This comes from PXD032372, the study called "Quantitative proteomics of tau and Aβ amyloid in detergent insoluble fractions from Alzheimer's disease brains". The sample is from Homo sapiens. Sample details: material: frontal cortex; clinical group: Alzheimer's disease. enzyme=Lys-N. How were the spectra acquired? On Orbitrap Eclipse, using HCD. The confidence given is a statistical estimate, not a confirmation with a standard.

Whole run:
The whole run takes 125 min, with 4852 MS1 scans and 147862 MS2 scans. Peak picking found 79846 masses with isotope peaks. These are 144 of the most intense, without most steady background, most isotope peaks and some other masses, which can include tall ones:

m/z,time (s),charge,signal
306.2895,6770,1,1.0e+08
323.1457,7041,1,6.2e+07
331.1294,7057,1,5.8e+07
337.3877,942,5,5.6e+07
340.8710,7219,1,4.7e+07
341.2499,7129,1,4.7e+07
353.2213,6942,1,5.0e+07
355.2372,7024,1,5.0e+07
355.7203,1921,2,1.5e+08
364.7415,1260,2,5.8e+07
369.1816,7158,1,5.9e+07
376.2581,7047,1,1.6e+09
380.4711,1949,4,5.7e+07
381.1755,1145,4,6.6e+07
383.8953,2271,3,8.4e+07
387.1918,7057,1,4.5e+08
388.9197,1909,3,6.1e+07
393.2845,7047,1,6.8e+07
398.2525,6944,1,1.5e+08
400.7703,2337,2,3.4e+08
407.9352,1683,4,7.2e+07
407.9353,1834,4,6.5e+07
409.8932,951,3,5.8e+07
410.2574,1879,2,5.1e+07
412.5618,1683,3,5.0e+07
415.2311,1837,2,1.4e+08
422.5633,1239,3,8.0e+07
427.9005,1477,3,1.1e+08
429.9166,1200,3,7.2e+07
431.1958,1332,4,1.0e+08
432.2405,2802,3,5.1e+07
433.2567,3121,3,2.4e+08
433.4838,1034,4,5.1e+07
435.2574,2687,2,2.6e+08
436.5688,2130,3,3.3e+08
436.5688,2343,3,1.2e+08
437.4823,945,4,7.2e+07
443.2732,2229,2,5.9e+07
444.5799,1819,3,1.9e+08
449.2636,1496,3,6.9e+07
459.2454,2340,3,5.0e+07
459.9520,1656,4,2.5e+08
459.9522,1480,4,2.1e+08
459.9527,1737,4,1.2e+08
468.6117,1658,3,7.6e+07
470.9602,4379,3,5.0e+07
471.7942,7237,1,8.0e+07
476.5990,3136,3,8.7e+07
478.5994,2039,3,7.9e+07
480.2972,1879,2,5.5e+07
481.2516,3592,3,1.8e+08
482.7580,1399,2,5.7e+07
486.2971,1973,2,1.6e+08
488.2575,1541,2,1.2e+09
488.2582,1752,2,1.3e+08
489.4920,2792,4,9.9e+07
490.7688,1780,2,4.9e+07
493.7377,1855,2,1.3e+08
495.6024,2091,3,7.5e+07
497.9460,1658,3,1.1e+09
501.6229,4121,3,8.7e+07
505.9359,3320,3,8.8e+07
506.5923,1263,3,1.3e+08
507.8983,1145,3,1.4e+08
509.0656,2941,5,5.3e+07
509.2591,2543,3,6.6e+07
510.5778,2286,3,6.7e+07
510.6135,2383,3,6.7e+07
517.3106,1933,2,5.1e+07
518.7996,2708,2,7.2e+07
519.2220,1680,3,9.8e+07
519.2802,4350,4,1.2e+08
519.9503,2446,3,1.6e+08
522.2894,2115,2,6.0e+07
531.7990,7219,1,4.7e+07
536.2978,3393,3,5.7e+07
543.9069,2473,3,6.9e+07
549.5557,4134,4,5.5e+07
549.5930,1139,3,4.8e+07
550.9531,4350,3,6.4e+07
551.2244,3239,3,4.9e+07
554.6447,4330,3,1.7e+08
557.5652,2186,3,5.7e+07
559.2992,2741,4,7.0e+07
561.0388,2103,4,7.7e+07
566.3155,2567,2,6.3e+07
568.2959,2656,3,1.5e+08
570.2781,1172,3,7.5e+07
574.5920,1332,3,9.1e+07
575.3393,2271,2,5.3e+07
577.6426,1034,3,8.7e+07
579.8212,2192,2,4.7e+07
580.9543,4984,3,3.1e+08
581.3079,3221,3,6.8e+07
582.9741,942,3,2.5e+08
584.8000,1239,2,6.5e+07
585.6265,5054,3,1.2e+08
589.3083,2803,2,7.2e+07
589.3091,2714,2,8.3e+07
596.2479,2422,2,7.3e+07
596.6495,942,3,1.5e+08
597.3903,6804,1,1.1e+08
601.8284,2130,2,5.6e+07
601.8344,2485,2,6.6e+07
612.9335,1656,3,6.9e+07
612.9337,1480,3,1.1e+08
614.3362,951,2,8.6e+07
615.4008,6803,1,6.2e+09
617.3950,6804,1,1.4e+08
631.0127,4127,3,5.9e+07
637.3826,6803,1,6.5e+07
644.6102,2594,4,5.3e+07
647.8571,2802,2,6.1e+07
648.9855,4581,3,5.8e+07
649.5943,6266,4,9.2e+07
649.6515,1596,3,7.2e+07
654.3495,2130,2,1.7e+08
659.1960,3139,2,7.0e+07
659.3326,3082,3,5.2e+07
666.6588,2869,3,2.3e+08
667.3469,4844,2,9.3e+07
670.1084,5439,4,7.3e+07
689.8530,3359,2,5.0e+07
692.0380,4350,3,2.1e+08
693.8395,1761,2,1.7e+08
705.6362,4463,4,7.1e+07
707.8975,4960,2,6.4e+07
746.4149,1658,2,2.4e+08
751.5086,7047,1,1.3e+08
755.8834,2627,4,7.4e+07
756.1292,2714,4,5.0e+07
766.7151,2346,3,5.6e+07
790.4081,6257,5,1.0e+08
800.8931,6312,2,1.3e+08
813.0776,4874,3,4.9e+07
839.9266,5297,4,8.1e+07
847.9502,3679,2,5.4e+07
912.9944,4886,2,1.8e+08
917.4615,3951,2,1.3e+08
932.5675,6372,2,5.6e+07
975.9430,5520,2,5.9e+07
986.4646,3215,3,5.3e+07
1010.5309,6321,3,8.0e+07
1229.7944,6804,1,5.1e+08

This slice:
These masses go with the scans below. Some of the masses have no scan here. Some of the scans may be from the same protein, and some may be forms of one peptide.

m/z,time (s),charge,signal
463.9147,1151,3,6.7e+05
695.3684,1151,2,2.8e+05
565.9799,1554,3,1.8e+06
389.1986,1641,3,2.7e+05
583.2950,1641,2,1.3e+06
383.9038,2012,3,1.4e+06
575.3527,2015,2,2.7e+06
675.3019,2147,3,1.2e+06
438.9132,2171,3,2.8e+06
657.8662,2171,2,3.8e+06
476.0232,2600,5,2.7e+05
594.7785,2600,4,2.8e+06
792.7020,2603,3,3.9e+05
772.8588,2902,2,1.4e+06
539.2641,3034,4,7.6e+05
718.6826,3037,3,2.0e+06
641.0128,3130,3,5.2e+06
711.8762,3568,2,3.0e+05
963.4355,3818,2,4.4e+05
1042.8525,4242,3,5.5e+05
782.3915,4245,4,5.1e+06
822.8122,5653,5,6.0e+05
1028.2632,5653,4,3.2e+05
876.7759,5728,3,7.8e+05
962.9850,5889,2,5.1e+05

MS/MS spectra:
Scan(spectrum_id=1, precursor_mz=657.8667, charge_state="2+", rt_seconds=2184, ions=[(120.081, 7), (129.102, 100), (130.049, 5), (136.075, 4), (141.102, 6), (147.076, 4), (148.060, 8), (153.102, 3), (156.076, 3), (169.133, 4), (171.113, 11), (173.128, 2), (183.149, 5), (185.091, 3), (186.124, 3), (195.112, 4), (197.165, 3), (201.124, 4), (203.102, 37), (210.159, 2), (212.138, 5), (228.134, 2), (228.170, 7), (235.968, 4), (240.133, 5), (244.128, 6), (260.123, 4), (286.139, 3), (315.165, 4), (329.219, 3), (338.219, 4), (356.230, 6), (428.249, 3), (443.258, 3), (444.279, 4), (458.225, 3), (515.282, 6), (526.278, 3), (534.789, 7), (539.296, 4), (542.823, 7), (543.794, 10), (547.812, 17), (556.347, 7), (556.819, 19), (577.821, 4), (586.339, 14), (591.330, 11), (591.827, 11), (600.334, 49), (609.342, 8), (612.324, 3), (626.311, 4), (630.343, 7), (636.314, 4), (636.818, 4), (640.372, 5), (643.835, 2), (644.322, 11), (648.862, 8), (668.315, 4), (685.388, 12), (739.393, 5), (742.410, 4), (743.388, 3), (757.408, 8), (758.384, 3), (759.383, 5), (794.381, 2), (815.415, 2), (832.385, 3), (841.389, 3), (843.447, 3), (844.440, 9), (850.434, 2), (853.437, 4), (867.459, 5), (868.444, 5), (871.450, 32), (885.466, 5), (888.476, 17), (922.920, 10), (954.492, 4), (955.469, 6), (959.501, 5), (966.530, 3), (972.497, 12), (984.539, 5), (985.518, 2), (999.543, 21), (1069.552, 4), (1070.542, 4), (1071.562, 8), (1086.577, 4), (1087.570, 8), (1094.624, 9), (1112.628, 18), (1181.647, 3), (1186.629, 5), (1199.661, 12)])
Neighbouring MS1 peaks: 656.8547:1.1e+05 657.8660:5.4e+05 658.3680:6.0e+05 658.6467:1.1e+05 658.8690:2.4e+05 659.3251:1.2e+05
Peak annotations: 203.102 (y2 +SP) | 444.279 (y4 +KL) | 630.343 (y6 +GE) | 759.383 (y7 +E) | 959.501 (y9 +SL) | 1087.570 (y10 +Q) | 1186.629 (y11 +V) | 228.170 (b2 +KV) | 356.230 (b3 +Q) | 443.258 (b4 +S) | 556.347 (b5 +L) | 685.388 (b6 +E) | 742.410 (b7 +G) | 871.450 (b8 +E) | 999.543 (b9 +K) | 1112.628 (b10 +L) | 556.819 (b10^2) | 1199.661 (b11 +S) | 600.334 (b11^2) | 185.091 (y2-H2O) | 1069.552 (y10-H2O) | 1070.542 (y10-NH3) | 210.159 (b2-H2O) | 338.219 (b3-H2O) | 853.437 (b8-H2O) | 1094.624 (b10-H2O) | 547.812 (b10-H2O^2) | 1181.647 (b11-H2O) | 591.330 (b11-H2O^2) | 591.827 (b11-NH3^2) | 648.862 (precursor-H2O^2) | 173.128 (internal SL-CO) | 201.124 (internal SL) | 228.134 (internal VQ) | 315.165 (internal VQS) | 329.219 (internal KLS) | 428.249 (internal VQSL) | 458.225 (internal QSLE)
Top candidate: KVQSLEGEKLSP
P(correct): 0.99
Protein: Microtubule-associated protein 1B (MAP1B, P46821)

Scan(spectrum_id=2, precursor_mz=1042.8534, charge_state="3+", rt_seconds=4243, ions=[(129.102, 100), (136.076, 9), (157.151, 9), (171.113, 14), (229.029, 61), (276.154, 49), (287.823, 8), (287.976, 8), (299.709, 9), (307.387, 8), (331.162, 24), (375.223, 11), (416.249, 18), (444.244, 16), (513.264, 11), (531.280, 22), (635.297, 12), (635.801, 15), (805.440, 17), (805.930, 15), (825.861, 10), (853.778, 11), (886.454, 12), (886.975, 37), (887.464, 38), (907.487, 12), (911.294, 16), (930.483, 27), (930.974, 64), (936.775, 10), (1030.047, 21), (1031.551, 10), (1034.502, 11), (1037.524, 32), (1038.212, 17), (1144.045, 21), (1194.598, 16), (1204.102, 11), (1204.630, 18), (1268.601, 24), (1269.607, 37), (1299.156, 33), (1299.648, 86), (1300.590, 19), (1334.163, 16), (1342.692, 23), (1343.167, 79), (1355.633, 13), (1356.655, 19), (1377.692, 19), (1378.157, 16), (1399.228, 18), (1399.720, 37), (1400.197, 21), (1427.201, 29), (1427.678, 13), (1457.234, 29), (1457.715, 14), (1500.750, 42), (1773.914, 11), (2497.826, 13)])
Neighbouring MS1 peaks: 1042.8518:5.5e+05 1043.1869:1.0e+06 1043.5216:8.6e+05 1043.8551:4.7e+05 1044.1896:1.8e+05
Peak annotations: 276.154 (y2 +KE) | 375.223 (y3 +V) | 1268.601 (y12) | 1355.633 (y13 +S) | 331.162 (b3 +KSD) | 444.244 (b4 +I) | 531.280 (b5 +S) | 886.454 (b16^2) | 513.264 (b5-H2O) | 1194.598 (b22-H2O^2) | 416.249 (a4) | 136.076 (imm. Y)
Top candidate: KSDISPLTPRESSPLYSPTFSDSTSAVKE
P(correct): 0.90
Protein: Microtubule-associated protein 1B (MAP1B, P46821)

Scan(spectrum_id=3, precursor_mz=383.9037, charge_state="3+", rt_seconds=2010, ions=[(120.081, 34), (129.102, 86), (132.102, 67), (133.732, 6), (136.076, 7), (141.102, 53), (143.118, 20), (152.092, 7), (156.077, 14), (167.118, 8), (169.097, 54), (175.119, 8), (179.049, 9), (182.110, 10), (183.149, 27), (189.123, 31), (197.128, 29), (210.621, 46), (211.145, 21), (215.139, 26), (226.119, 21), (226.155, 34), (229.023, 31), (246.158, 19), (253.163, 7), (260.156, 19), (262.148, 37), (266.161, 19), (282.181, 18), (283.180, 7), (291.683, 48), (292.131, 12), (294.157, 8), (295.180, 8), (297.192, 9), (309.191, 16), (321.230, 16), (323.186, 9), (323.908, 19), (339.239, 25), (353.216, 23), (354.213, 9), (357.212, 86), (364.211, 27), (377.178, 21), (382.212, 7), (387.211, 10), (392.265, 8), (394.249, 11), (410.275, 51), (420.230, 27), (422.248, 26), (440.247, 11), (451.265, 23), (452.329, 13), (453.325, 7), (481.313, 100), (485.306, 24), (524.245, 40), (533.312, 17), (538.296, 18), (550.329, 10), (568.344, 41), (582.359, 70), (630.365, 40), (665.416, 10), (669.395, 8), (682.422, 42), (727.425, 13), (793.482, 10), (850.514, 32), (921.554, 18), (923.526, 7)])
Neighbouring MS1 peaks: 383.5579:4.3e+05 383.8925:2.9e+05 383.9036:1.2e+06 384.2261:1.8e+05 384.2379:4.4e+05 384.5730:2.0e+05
Peak annotations: 132.102 (y1 +L) | 189.123 (y2 +G) | 260.156 (y3 +A) | 357.212 (y4 +P) | 485.306 (y5 +K) | 582.359 (y6 +P) | 291.683 (y6^2) | 669.395 (y7 +S) | 226.155 (b2 +KP) | 339.239 (b3 +L) | 410.275 (b4 +A) | 481.313 (b5 +A) | 568.344 (b6 +S) | 793.482 (b8 +PK) | 321.230 (b3-H2O) | 392.265 (b4-H2O) | 197.128 (b4-NH3^2) | 550.329 (b6-H2O) | 226.119 (internal PAG) | 282.181 (internal PLA) | 297.192 (internal KPA) | 353.216 (internal PLAA) | 354.213 (internal KPAG) | 440.247 (internal PLAAS) | 451.265 (internal PKPAG)
Top candidate: KPLAASPKPAGL
P(correct): 0.99
Protein: Microtubule-associated protein 1B (MAP1B, P46821)
Probable co-eluting peptide: KHGVPPLKLC(+57.02) [z=3] - 179.049 (y1) | 266.161 (b2) | 292.131 (y2) | 420.230 (y3) | 422.248 (b4) | 533.312 (y4) | 630.365 (y5)

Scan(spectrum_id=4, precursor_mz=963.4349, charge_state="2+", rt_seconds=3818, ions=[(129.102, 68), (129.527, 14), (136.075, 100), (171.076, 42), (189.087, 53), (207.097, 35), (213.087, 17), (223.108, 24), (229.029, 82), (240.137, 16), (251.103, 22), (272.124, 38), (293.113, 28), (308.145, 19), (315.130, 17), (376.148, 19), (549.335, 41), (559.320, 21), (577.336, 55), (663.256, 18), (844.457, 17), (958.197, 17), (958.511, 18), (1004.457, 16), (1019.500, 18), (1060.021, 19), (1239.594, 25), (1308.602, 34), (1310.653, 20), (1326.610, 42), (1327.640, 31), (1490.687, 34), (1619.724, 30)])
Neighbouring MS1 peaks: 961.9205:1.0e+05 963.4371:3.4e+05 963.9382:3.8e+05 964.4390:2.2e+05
Peak annotations: 207.097 (y2 +ST) | 308.145 (y3 +T) | 577.336 (b5) | 1019.500 (b9) | 1239.594 (b11 +GY) | 1326.610 (b12 +S) | 189.087 (y2-H2O) | 559.320 (b5-H2O) | 1308.602 (b12-H2O) | 549.335 (a5) | 663.256 (internal PESEGY) | 136.075 (imm. Y)
Top candidate: KITSFPESEGYSYETST
P(correct): 0.90
Protein: Microtubule-associated protein 1B (MAP1B, P46821)

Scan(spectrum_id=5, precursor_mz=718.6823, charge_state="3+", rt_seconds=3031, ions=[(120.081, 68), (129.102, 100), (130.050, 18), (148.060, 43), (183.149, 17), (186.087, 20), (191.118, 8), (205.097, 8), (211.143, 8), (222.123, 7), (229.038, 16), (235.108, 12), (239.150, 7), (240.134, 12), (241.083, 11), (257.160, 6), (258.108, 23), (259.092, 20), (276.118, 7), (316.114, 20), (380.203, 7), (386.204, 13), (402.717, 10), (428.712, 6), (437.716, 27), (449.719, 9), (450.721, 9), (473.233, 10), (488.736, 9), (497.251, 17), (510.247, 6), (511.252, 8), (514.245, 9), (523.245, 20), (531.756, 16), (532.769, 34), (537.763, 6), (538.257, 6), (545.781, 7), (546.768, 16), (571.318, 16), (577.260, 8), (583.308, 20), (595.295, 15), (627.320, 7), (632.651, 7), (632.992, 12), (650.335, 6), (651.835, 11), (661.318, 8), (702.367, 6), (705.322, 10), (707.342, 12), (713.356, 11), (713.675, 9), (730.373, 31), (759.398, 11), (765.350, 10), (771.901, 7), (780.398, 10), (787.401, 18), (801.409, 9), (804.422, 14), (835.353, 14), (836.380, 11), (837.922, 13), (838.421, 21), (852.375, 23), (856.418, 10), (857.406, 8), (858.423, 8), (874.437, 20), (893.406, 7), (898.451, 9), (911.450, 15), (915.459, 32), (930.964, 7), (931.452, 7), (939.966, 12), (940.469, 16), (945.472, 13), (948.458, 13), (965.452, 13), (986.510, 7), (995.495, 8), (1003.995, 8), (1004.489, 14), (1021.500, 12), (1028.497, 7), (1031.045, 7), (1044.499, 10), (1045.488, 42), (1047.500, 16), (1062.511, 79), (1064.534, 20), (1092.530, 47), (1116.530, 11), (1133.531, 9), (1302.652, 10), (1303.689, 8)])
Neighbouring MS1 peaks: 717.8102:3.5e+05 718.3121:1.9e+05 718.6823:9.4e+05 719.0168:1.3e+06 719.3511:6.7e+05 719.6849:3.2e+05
Peak annotations: 148.060 (y1 +E) | 276.118 (y2 +Q) | 852.375 (y7) | 965.452 (y8 +I) | 1062.511 (y9 +P) | 531.756 (y9^2) | 1133.531 (y10 +A) | 856.418 (y15^2) | 257.160 (b2 +KQ) | 386.204 (b3 +E) | 571.318 (b5 +GK) | 759.398 (b7 +ST) | 380.203 (b7^2) | 874.437 (b8 +D) | 437.716 (b8^2) | 1021.500 (b9 +F) | 511.252 (b9^2) | 1092.530 (b10 +A) | 546.768 (b10^2) | 595.295 (b11^2 +P) | 1302.652 (b12 +I) | 651.835 (b12^2) | 780.398 (b14^2 +KE) | 837.922 (b15^2 +D) | 911.450 (b16^2 +F) | 939.966 (b17^2 +G) | 1003.995 (b18^2 +Q) | 130.050 (y1-H2O) | 258.108 (y2-H2O) | 259.092 (y2-NH3) | 316.114 (y3-NH3) | 835.353 (y7-NH3) | 1044.499 (y9-H2O) | 1045.488 (y9-NH3) | 523.245 (y9-NH3^2) | 1116.530 (y10-NH3) | 239.150 (b2-H2O) | 240.134 (b2-NH3) | 120.081 (b2-H2O^2) | 857.406 (b8-NH3) | 428.712 (b8-H2O^2) | 537.763 (b10-H2O^2) | 538.257 (b10-NH3^2) | 771.901 (b14-NH3^2) | 930.964 (b17-H2O^2) | 931.452 (b17-NH3^2) | 995.495 (b18-NH3^2) | 1064.534 (a10) | 183.149 (internal PI-CO) | 186.087 (internal GQ) | 205.097 (internal FG) | 211.143 (internal PI) | 583.308 (internal PIKED) | 730.373 (internal PIKEDF) | 838.421 (b15^2 M+1) | 940.469 (b17^2 M+1) | 1004.489 (b18^2 M+1)
Top candidate: KQEGKSTDFAPIKEDFGQE
P(correct): 0.99
Protein: Microtubule-associated protein 1B (MAP1B, P46821)

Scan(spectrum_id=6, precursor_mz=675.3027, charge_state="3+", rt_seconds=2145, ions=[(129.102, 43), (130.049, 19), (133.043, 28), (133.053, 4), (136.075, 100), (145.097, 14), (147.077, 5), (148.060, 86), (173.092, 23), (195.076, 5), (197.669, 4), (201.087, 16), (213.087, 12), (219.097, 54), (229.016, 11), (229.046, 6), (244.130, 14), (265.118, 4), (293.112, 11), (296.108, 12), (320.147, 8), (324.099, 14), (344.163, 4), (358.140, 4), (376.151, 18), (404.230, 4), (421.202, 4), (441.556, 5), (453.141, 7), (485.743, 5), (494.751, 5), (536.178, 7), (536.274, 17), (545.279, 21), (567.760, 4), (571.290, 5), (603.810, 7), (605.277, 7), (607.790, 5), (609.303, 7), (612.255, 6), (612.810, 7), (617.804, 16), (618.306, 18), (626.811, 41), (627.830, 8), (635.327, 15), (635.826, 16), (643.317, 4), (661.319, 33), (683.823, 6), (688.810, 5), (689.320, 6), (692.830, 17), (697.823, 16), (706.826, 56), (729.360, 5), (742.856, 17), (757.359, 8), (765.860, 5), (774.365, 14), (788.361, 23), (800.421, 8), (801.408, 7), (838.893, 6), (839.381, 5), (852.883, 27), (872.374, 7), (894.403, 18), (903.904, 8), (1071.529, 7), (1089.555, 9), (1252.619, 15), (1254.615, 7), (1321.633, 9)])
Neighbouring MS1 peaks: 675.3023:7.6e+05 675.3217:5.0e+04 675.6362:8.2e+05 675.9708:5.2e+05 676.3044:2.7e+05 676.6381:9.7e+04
Peak annotations: 148.060 (y1 +E) | 219.097 (y2 +A) | 320.147 (y3 +T) | 612.255 (y5 +YE) | 800.421 (b7) | 494.751 (b9^2 +TS) | 1089.555 (b10 +T) | 545.279 (b10^2) | 1252.619 (b11 +Y) | 626.811 (b11^2) | 706.826 (b12^2 +C(+57.02)) | 788.361 (b13^2 +Y) | 852.883 (b14^2 +E) | 130.049 (y1-H2O) | 201.087 (y2-H2O) | 1071.529 (b10-H2O) | 536.274 (b10-H2O^2) | 617.804 (b11-H2O^2) | 618.306 (b11-NH3^2) | 697.823 (b12-H2O^2) | 894.403 (b15-H2O^2) | 145.097 (internal TA-CO) | 173.092 (internal TA) | 213.087 (internal PD) | 265.118 (internal TY) | 293.112 (internal YE) | 296.108 (internal YC(+57.02)-CO) | 324.099 (internal YC(+57.02)) | 453.141 (internal C(+57.02)YE) | 133.043 (imm. C(cam)) | 136.075 (imm. Y)
Top candidate: KTTRTPDTSTYC(+57.02)YETAE
P(correct): 0.99
Protein: Microtubule-associated protein 1B (MAP1B, P46821)

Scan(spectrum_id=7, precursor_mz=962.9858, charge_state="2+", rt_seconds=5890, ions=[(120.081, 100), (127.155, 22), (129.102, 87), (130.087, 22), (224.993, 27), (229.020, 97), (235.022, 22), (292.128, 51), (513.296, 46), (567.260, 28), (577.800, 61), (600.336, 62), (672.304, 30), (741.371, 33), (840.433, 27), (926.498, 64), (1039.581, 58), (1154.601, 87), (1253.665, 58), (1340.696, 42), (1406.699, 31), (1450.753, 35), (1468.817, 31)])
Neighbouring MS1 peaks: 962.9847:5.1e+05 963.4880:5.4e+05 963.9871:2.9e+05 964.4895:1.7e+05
Peak annotations: 672.304 (y6) | 513.296 (b5) | 600.336 (b6 +S) | 926.498 (b9 +PTQ) | 1039.581 (b10 +I) | 1154.601 (b11 +D) | 577.800 (b11^2) | 1253.665 (b12 +V) | 1340.696 (b13 +S) | 292.128 (y3-H2O) | 567.260 (y5-H2O) | 1450.753 (b14-H2O) | 120.081 (imm. F)
Top candidate: KLGDVSPTQIDVSQFGSF
P(correct): 0.90
Protein: Microtubule-associated protein 1B (MAP1B, P46821)

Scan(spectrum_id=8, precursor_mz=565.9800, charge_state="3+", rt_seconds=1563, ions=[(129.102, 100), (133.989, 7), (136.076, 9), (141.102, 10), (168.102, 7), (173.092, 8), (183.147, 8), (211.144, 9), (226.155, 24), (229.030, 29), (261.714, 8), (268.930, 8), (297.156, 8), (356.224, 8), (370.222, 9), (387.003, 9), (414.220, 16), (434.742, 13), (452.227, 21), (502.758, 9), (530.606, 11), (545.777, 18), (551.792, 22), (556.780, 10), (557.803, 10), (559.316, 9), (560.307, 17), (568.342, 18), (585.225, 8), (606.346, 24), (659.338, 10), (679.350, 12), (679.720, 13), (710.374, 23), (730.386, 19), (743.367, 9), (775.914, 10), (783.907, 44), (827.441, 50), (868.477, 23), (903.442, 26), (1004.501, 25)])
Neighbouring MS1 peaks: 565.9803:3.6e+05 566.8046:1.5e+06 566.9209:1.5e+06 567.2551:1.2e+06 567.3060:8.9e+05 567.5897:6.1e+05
Against scan 3, the neutral mass is about 546.23 Da heavier. Shared peaks include scan 3's b2 and b6. Shifted by that mass: scan 3's y4 to 903.442 (y9 here).
Peak annotations: 903.442 (y9) | 452.227 (y9^2) | 679.350 (y14^2) | 226.155 (b2 +KP) | 568.342 (b6) | 775.914 (y16-NH3^2) | 560.307 (precursor-NH3^3)
Top candidate: KPLAASPKPAGLKESSD
P(correct): 0.90
Protein: Microtubule-associated protein 1B (MAP1B, P46821)
Probable co-eluting peptide: KFARHVEPGNAAIRE [z=3] - 559.316 (y5) | 730.386 (y7) | 827.441 (y8) | 868.477 (b7)

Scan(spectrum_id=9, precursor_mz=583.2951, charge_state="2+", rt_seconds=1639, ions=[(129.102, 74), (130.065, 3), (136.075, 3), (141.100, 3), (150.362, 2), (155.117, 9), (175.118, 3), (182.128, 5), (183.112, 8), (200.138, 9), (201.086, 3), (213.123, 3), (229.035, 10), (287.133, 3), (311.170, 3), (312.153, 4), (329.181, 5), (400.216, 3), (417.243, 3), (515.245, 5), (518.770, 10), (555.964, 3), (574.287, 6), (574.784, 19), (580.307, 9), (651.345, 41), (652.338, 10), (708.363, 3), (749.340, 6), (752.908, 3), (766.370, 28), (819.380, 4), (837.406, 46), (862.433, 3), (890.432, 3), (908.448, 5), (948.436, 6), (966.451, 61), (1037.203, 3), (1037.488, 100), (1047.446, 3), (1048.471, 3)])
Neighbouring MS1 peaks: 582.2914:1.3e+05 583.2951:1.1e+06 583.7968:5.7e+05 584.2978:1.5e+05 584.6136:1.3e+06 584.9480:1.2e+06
Peak annotations: 417.243 (y3 +IRE) | 580.307 (y4 +Y) | 651.345 (y5 +A) | 766.370 (y6 +D) | 837.406 (y7 +A) | 966.451 (y8 +E) | 1037.488 (y9 +A) | 200.138 (b2 +KA) | 329.181 (b3 +E) | 400.216 (b4 +A) | 515.245 (b5 +D) | 749.340 (b7 +AY) | 862.433 (b8 +I) | 287.133 (y2-NH3) | 948.436 (y8-H2O) | 182.128 (b2-H2O) | 183.112 (b2-NH3) | 311.170 (b3-H2O) | 312.153 (b3-NH3) | 574.287 (precursor-H2O^2) | 574.784 (precursor-NH3^2) | 201.086 (internal AE) | 136.075 (imm. Y)
Top candidate: KAEADAYIRE
P(correct): 0.99
Protein: Microtubule-associated protein 1B (MAP1B, P46821)

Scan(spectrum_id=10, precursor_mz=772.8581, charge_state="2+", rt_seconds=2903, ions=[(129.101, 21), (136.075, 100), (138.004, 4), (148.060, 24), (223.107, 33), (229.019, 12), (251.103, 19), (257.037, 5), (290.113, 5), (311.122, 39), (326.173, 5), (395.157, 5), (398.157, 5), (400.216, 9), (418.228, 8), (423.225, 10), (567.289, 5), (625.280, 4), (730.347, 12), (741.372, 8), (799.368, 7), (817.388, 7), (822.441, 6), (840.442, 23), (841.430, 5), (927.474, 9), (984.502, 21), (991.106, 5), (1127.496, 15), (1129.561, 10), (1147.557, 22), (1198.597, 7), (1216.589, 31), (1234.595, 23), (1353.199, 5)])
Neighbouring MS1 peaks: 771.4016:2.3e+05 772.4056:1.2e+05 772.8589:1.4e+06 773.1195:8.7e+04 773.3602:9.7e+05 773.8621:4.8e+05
Peak annotations: 148.060 (y1 +E) | 311.122 (y2 +Y) | 398.157 (y3 +S) | 1127.496 (y10) | 418.228 (b4) | 741.372 (b7 +PPE) | 840.442 (b8 +V) | 927.474 (b9 +S) | 984.502 (b10 +G) | 1147.557 (b11 +Y) | 1234.595 (b12 +S) | 400.216 (b4-H2O) | 822.441 (b8-H2O) | 1129.561 (b11-H2O) | 1216.589 (b12-H2O) | 223.107 (internal YS-CO) | 251.103 (internal YS) | 395.157 (internal SGYS) | 423.225 (internal PPEV) | 136.075 (imm. Y)
Top candidate: KTTSPPEVSGYSYE
P(correct): 0.99
Protein: Microtubule-associated protein 1B (MAP1B, P46821)

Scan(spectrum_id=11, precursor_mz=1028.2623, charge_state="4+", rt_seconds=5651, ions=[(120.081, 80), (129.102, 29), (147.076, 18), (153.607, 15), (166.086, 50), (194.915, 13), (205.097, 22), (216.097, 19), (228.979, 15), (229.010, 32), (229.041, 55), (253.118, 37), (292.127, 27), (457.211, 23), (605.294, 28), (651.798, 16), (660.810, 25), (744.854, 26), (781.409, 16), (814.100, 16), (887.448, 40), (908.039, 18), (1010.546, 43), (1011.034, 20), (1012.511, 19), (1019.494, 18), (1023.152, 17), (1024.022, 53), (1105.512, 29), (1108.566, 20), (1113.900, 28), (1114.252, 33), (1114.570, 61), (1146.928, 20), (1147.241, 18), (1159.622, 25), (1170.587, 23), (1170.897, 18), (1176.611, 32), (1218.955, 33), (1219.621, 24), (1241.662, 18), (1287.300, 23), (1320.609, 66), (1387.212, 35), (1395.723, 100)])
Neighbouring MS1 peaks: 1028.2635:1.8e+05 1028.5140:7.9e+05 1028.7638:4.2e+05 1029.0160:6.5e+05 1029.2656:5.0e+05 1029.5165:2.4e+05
Peak annotations: 166.086 (y1 +F) | 253.118 (y2 +S) | 457.211 (y4 +FG) | 1219.621 (y22^2) | 1395.723 (y26^2) | 129.102 (b2^2 +KK) | 887.448 (b8) | 1105.512 (b10 +MS) | 1320.609 (b12 +SQ) | 660.810 (b12^2) | 744.854 (b14^2 +PA) | 1113.900 (b31^3) | 1146.928 (b32^3 +V) | 292.127 (y3-H2O) | 1387.212 (y26-NH3^2) | 651.798 (b12-H2O^2) | 1024.022 (precursor-NH3^4) | 205.097 (internal FG) | 216.097 (internal SQ) | 120.081 (imm. F)
Top candidate: KKTDDVEAMSSQPALALDERKLGDVSPTQIDVSQFGSF
P(correct): 0.90
Protein: Microtubule-associated protein 1B (MAP1B, P46821)

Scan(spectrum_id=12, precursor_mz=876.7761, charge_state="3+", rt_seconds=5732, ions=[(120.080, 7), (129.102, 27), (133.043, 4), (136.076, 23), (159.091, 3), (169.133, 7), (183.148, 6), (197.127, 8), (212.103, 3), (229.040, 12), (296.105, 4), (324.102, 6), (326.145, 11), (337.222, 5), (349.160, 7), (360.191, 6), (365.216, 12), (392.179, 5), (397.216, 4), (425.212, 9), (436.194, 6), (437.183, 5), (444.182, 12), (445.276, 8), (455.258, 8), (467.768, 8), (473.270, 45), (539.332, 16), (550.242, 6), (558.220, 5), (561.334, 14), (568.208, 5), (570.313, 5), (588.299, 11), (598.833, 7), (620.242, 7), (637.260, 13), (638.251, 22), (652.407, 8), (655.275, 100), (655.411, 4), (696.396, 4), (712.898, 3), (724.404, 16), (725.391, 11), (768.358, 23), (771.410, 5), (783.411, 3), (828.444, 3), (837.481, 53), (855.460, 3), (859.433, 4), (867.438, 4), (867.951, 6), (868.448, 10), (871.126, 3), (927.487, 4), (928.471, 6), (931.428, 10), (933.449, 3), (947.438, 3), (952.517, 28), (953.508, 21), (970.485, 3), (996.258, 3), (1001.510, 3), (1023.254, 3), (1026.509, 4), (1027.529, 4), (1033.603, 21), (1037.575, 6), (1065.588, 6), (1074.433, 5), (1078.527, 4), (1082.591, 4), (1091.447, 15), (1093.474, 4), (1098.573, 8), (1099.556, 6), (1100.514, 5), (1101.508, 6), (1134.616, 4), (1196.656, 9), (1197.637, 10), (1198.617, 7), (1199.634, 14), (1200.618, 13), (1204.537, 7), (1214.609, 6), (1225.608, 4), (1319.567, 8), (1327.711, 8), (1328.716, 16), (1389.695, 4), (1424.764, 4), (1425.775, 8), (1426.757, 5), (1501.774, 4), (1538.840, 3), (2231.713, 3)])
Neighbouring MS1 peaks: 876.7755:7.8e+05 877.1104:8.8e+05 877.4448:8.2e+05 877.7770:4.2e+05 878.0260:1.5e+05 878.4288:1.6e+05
Peak annotations: 444.182 (y4) | 558.220 (y5 +N) | 655.275 (y6 +P) | 768.358 (y7 +I) | 931.428 (y8 +Y) | 1091.447 (y9 +C(+57.02)) | 1204.537 (y10 +L) | 1319.567 (y11 +D) | 1078.527 (y19^2) | 473.270 (b5) | 570.313 (b6 +P) | 724.404 (b8 +PG) | 837.481 (b9 +L) | 467.768 (b10^2 +P) | 1033.603 (b11 +V) | 1196.656 (b12 +Y) | 598.833 (b12^2) | 1424.764 (b14 +LD) | 712.898 (b14^2) | 637.260 (y6-H2O) | 638.251 (y6-NH3) | 1074.433 (y9-NH3) | 455.258 (b5-H2O) | 1027.529 (b19-NH3^2) | 445.276 (a5) | 696.396 (a8) | 169.133 (internal VP-CO) | 197.127 (internal VP) | 212.103 (internal PN) | 296.105 (internal C(+57.02)Y-CO) | 324.102 (internal C(+57.02)Y) | 349.160 (internal PNH) | 360.191 (internal PVY) | 365.216 (internal AVPP) | 392.179 (internal YLD) | 436.194 (internal PNHS) | 437.183 (internal LC(+57.02)Y) | 561.334 (internal PPGLPV) | 588.299 (internal PVYLD) | 133.043 (imm. C(cam)) | 136.076 (imm. Y)
Top candidate: KSSAVPPGLPVYLDLC(+57.02)YIPNHSNS
P(correct): 0.99
Protein: Microtubule-associated protein 1B (MAP1B, P46821)

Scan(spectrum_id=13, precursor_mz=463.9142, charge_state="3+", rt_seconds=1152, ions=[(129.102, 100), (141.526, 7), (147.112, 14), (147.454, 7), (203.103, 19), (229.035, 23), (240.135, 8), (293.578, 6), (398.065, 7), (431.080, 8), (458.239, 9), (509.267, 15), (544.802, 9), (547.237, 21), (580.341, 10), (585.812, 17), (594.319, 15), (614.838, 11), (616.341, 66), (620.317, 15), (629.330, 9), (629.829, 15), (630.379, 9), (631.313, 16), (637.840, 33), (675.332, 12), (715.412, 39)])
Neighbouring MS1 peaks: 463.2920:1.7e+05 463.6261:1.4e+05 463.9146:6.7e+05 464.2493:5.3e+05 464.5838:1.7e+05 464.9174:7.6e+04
Peak annotations: 203.103 (y2 +SP) | 616.341 (y6) | 715.412 (y7 +V) | 547.237 (b5) | 675.332 (b6 +K) | 509.267 (b9^2 +VSR) | 594.319 (b11^2 +VA) | 637.840 (b12^2 +S) | 240.135 (b2-H2O) | 585.812 (b11-NH3^2) | 629.330 (b12-NH3^2) | 458.239 (precursor-NH3^3)
Top candidate: KESSDKVSRVASP
P(correct): 0.99
Protein: Microtubule-associated protein 1B (MAP1B, P46821)

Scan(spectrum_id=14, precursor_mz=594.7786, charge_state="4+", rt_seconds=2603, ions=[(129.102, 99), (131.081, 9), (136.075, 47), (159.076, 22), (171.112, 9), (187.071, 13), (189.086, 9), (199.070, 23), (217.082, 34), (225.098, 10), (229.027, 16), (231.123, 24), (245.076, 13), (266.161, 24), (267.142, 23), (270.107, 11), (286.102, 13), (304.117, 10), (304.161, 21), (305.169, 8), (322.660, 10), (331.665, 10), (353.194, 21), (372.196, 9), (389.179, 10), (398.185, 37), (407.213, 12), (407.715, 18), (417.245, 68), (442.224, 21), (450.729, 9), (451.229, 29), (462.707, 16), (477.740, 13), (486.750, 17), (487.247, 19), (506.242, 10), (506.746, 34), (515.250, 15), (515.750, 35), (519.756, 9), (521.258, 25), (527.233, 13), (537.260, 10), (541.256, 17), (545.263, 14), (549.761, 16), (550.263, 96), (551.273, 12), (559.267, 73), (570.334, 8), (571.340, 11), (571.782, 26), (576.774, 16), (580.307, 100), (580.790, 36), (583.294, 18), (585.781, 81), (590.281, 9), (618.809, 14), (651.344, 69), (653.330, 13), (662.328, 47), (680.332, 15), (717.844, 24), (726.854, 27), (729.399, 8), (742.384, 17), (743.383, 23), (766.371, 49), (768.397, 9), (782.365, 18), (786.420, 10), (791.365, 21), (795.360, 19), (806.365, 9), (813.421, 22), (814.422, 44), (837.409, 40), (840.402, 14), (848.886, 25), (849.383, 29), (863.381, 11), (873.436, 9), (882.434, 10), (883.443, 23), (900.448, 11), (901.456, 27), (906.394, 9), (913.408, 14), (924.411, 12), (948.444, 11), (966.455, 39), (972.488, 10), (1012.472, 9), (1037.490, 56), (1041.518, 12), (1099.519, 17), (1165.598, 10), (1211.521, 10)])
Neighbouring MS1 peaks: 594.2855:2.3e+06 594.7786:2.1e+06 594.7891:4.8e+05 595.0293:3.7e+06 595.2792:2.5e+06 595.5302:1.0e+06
Compared with scan 9, this peptide measures about 1210.51 Da heavier. Shared peaks include that scan's y3, y4, y5, y6, y7, y8 and y9.
Peak annotations: 304.161 (y2 +RE) | 417.245 (y3 +I) | 580.307 (y4 +Y) | 651.344 (y5 +A) | 766.371 (y6 +D) | 837.409 (y7 +A) | 966.455 (y8 +E) | 1037.490 (y9 +A) | 1165.598 (y10 +K) | 583.294 (y10^2) | 618.809 (y11^2 +A) | 662.328 (y12^2 +S) | 726.854 (y13^2 +E) | 791.365 (y14^2 +E) | 848.886 (y15^2 +D) | 913.408 (y16^2 +E) | 1012.472 (y18^2 +PT) | 266.161 (b2 +KH) | 353.194 (b3 +S) | 680.332 (b6 +PTE) | 795.360 (b7 +D) | 398.185 (b7^2) | 924.411 (b8 +E) | 462.707 (b8^2) | 527.233 (b9^2 +E) | 1211.521 (b11 +SA) | 863.381 (b16^2) | 948.444 (y8-H2O) | 653.330 (y12-H2O^2) | 717.844 (y13-H2O^2) | 782.365 (y14-H2O^2) | 267.142 (b5-H2O^2) | 331.665 (b6-H2O^2) | 389.179 (b7-H2O^2) | 906.394 (b8-H2O) | 590.281 (precursor-H2O^4) | 131.081 (internal SA-CO) | 159.076 (internal SA) | 187.071 (internal AD) | 189.086 (internal ES-CO) | 199.070 (internal ES-H2O) | 217.082 (internal ES) | 225.098 (internal HS) | 245.076 (internal ED) | 136.075 (imm. Y) | 849.383 (y15^2 M+1)
Top candidate: KHSPTEDEESAKAEADAYIRE
P(correct): 0.99
Protein: Microtubule-associated protein 1B (MAP1B, P46821)

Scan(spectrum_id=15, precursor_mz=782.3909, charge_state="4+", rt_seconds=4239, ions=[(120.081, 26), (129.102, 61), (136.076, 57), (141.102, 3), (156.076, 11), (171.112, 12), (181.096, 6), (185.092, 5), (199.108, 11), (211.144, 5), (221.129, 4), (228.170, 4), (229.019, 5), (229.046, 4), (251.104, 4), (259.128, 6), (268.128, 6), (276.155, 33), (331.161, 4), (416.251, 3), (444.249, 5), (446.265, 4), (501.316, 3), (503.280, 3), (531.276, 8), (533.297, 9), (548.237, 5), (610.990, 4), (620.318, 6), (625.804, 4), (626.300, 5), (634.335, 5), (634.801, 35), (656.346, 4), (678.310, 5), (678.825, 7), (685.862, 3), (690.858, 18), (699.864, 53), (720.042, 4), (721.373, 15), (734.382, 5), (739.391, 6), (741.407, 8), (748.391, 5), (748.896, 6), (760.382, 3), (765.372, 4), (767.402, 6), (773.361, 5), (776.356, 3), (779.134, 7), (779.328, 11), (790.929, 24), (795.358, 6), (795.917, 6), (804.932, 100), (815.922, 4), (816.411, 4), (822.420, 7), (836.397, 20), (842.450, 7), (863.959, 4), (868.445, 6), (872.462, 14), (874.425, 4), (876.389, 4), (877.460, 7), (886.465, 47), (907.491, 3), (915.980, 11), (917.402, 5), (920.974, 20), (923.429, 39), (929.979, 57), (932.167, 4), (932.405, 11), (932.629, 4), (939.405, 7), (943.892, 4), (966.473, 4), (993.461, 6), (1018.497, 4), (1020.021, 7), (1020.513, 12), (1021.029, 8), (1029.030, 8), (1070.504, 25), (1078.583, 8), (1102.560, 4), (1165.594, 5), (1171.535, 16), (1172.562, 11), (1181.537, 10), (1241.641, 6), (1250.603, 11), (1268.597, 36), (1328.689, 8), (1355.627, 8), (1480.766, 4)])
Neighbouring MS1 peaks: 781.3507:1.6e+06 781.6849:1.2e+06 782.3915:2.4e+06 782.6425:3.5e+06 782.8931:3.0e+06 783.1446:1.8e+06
Same neutral mass as scan 2, in a different charge state and at about the same time. The peaks in common include that scan's b3, b4, b5, b16^2, y2, y12 and y13.
Peak annotations: 276.155 (y2 +KE) | 446.265 (y4 +AV) | 533.297 (y5 +S) | 634.335 (y6 +T) | 721.373 (y7 +S) | 836.397 (y8 +D) | 923.429 (y9 +S) | 1070.504 (y10 +F) | 1171.535 (y11 +T) | 1268.597 (y12 +P) | 634.801 (y12^2) | 1355.627 (y13 +S) | 678.310 (y13^2) | 331.161 (b3 +KSD) | 444.249 (b4 +I) | 531.276 (b5 +S) | 741.407 (b7 +PL) | 842.450 (b8 +T) | 656.346 (b12^2) | 699.864 (b13^2 +S) | 748.391 (b14^2 +P) | 804.932 (b15^2 +L) | 886.465 (b16^2 +Y) | 929.979 (b17^2 +S) | 620.318 (b17^3) | 1029.030 (b19^2 +PT) | 1102.560 (b20^2 +F) | 259.128 (y2-NH3) | 1250.603 (y12-H2O) | 625.804 (y12-H2O^2) | 626.300 (y12-NH3^2) | 199.108 (b2-NH3) | 1078.583 (b10-NH3) | 690.858 (b13-H2O^2) | 739.391 (b14-H2O^2) | 795.917 (b15-H2O^2) | 877.460 (b16-H2O^2) | 920.974 (b17-H2O^2) | 1020.021 (b19-H2O^2) | 1020.513 (b19-NH3^2) | 416.251 (a4) | 503.280 (a5) | 171.112 (internal AV) | 185.092 (internal SP) | 211.144 (internal PL) | 228.170 (internal VK) | 251.104 (internal YS) | 548.237 (internal PTFSD) | 120.081 (imm. F) | 136.076 (imm. Y) | 748.896 (b14^2 M+1)
Top candidate: KSDISPLTPRESSPLYSPTFSDSTSAVKE
P(correct): 0.99
Protein: Microtubule-associated protein 1B (MAP1B, P46821)

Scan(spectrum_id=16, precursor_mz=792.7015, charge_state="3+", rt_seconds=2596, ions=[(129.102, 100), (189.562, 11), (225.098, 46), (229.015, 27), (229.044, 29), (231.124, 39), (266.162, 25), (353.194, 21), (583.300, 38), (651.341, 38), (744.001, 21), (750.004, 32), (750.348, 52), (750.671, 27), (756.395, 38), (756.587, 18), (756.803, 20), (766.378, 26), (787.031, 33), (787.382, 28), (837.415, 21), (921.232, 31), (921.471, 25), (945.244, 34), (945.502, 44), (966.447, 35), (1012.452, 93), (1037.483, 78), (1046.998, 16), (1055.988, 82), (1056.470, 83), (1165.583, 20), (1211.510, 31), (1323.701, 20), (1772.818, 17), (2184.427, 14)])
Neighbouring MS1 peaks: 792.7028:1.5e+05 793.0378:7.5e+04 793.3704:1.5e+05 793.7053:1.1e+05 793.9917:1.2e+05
Same neutral mass as scan 14, at another charge and at about the same time. Shared peaks include scan 14's y5, y6, y7, y8, y9, y10, y10^2 and y18^2.
Peak annotations: 651.341 (y5) | 766.378 (y6 +D) | 837.415 (y7 +A) | 966.447 (y8 +E) | 1037.483 (y9 +A) | 1165.583 (y10 +K) | 583.300 (y10^2) | 1012.452 (y18^2) | 1055.988 (y19^2 +S) | 750.004 (y20^3 +H) | 266.162 (b2 +KH) | 353.194 (b3 +S) | 1211.510 (b11) | 787.031 (precursor-NH3^3) | 225.098 (internal HS)
Top candidate: KHSPTEDEESAKAEADAYIRE
P(correct): 0.90
Protein: Microtubule-associated protein 1B (MAP1B, P46821)

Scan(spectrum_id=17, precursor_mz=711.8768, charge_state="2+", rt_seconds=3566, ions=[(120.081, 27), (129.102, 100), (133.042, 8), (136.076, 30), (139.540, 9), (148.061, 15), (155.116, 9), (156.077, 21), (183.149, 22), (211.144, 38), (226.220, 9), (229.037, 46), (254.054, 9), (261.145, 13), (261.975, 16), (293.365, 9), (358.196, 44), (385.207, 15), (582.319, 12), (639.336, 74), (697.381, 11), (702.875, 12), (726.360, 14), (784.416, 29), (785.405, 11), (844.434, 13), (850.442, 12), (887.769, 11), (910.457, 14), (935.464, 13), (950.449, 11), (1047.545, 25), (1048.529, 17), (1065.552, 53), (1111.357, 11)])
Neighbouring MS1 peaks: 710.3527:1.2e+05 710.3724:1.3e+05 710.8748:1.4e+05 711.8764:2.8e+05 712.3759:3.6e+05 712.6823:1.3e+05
Peak annotations: 148.061 (y1 +E) | 261.145 (y2 +L) | 358.196 (y3 +P) | 639.336 (y6 +PPS) | 726.360 (y7 +S) | 910.457 (y9 +SP) | 697.381 (b7) | 784.416 (b8 +S) | 1065.552 (b11 +PPS) | 582.319 (b6-H2O) | 1047.545 (b11-H2O) | 1048.529 (b11-NH3) | 702.875 (precursor-H2O^2) | 183.149 (internal PL-CO) | 211.144 (internal PL) | 385.207 (internal SPSL)
Top candidate: KSPSLSPSPPSPLE
P(correct): 0.90
Protein: Microtubule-associated protein 1B (MAP1B, P46821)

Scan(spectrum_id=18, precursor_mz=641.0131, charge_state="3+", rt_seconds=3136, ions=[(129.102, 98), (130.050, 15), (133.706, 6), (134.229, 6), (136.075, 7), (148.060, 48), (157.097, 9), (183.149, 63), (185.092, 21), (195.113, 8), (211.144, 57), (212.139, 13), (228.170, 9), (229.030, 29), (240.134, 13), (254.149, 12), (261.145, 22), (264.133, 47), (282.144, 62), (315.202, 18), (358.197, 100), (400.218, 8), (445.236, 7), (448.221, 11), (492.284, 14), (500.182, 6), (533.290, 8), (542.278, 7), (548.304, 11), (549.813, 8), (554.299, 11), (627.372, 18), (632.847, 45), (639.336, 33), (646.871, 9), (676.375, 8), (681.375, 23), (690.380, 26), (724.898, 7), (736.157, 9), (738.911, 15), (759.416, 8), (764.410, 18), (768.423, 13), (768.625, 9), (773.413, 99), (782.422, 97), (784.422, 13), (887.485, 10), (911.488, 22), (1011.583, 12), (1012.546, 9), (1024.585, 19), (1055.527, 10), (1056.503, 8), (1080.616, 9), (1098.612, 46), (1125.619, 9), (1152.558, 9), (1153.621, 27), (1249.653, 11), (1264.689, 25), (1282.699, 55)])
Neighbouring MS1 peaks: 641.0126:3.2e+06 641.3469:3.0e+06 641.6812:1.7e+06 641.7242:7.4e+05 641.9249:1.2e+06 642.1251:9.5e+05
Against scan 17, the neutral mass is about 498.28 Da heavier. The peaks in common include scan 17's y1, y2, y3 and y6. Moved by the same mass: that scan's b8 to 1282.699 (b13 here).
Peak annotations: 148.060 (y1 +E) | 261.145 (y2 +L) | 358.197 (y3 +P) | 445.236 (y4 +S) | 542.278 (y5 +P) | 639.336 (y6 +P) | 228.170 (b2 +KV) | 315.202 (b3 +S) | 627.372 (b6 +PSK) | 1011.583 (b10) | 1098.612 (b11 +S) | 549.813 (b11^2) | 1282.699 (b13 +PS) | 690.380 (b14^2 +P) | 738.911 (b15^2 +P) | 782.422 (b16^2 +S) | 887.485 (b18^2 +PL) | 130.050 (y1-H2O) | 211.144 (b2-NH3) | 1080.616 (b11-H2O) | 1264.689 (b13-H2O) | 632.847 (b13-H2O^2) | 681.375 (b14-H2O^2) | 773.413 (b16-H2O^2) | 157.097 (internal SP-CO) | 185.092 (internal SP) | 195.113 (internal PP) | 264.133 (internal PSP-H2O) | 282.144 (internal PSP) | 400.218 (internal SPSK) | 492.284 (internal PPSPL)
Top candidate: KVSPSKSPSLSPSPPSPLE
P(correct): 0.99
Protein: Microtubule-associated protein 1B (MAP1B, P46821)

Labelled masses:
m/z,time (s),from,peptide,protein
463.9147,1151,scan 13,KESSDKVSRVASP,MAP1B
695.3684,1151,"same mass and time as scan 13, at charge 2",KESSDKVSRVASP,MAP1B
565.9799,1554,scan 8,KPLAASPKPAGLKESSD,MAP1B
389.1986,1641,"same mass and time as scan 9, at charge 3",KAEADAYIRE,MAP1B
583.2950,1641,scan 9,KAEADAYIRE,MAP1B
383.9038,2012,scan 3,KPLAASPKPAGL,MAP1B
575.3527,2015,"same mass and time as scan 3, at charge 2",KPLAASPKPAGL,MAP1B
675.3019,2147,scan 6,KTTRTPDTSTYC(+57.02)YETAE,MAP1B
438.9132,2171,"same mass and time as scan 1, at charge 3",KVQSLEGEKLSP,MAP1B
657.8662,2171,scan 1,KVQSLEGEKLSP,MAP1B
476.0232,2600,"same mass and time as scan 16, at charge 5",KHSPTEDEESAKAEADAYIRE,MAP1B
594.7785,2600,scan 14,KHSPTEDEESAKAEADAYIRE,MAP1B
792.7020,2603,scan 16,KHSPTEDEESAKAEADAYIRE,MAP1B
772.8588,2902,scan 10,KTTSPPEVSGYSYE,MAP1B
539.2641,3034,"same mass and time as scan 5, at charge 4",KQEGKSTDFAPIKEDFGQE,MAP1B
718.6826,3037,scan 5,KQEGKSTDFAPIKEDFGQE,MAP1B
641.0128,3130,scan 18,KVSPSKSPSLSPSPPSPLE,MAP1B
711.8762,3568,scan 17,KSPSLSPSPPSPLE,MAP1B
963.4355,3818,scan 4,KITSFPESEGYSYETST,MAP1B
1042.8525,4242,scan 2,KSDISPLTPRESSPLYSPTFSDSTSAVKE,MAP1B
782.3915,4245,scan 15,KSDISPLTPRESSPLYSPTFSDSTSAVKE,MAP1B
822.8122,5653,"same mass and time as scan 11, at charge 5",KKTDDVEAMSSQPALALDERKLGDVSPTQIDVSQFGSF,MAP1B
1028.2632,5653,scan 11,KKTDDVEAMSSQPALALDERKLGDVSPTQIDVSQFGSF,MAP1B
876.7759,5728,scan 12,KSSAVPPGLPVYLDLC(+57.02)YIPNHSNS,MAP1B
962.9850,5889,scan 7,KLGDVSPTQIDVSQFGSF,MAP1B

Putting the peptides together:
- Scans 1, 2, 3, 4, 5, 6, 7, 8, 9, 10, 11, 12, 13, 14, 15, 16, 17 and 18: 16 peptides of Microtubule-associated protein 1B (MAP1B, P46821). These scans cover residues 968-988, 1250-1268, 1457-1513, 1769-1809, 1962-1975, 2013-2046, 2266-2290 and 2346-2369 of its 2468 residues.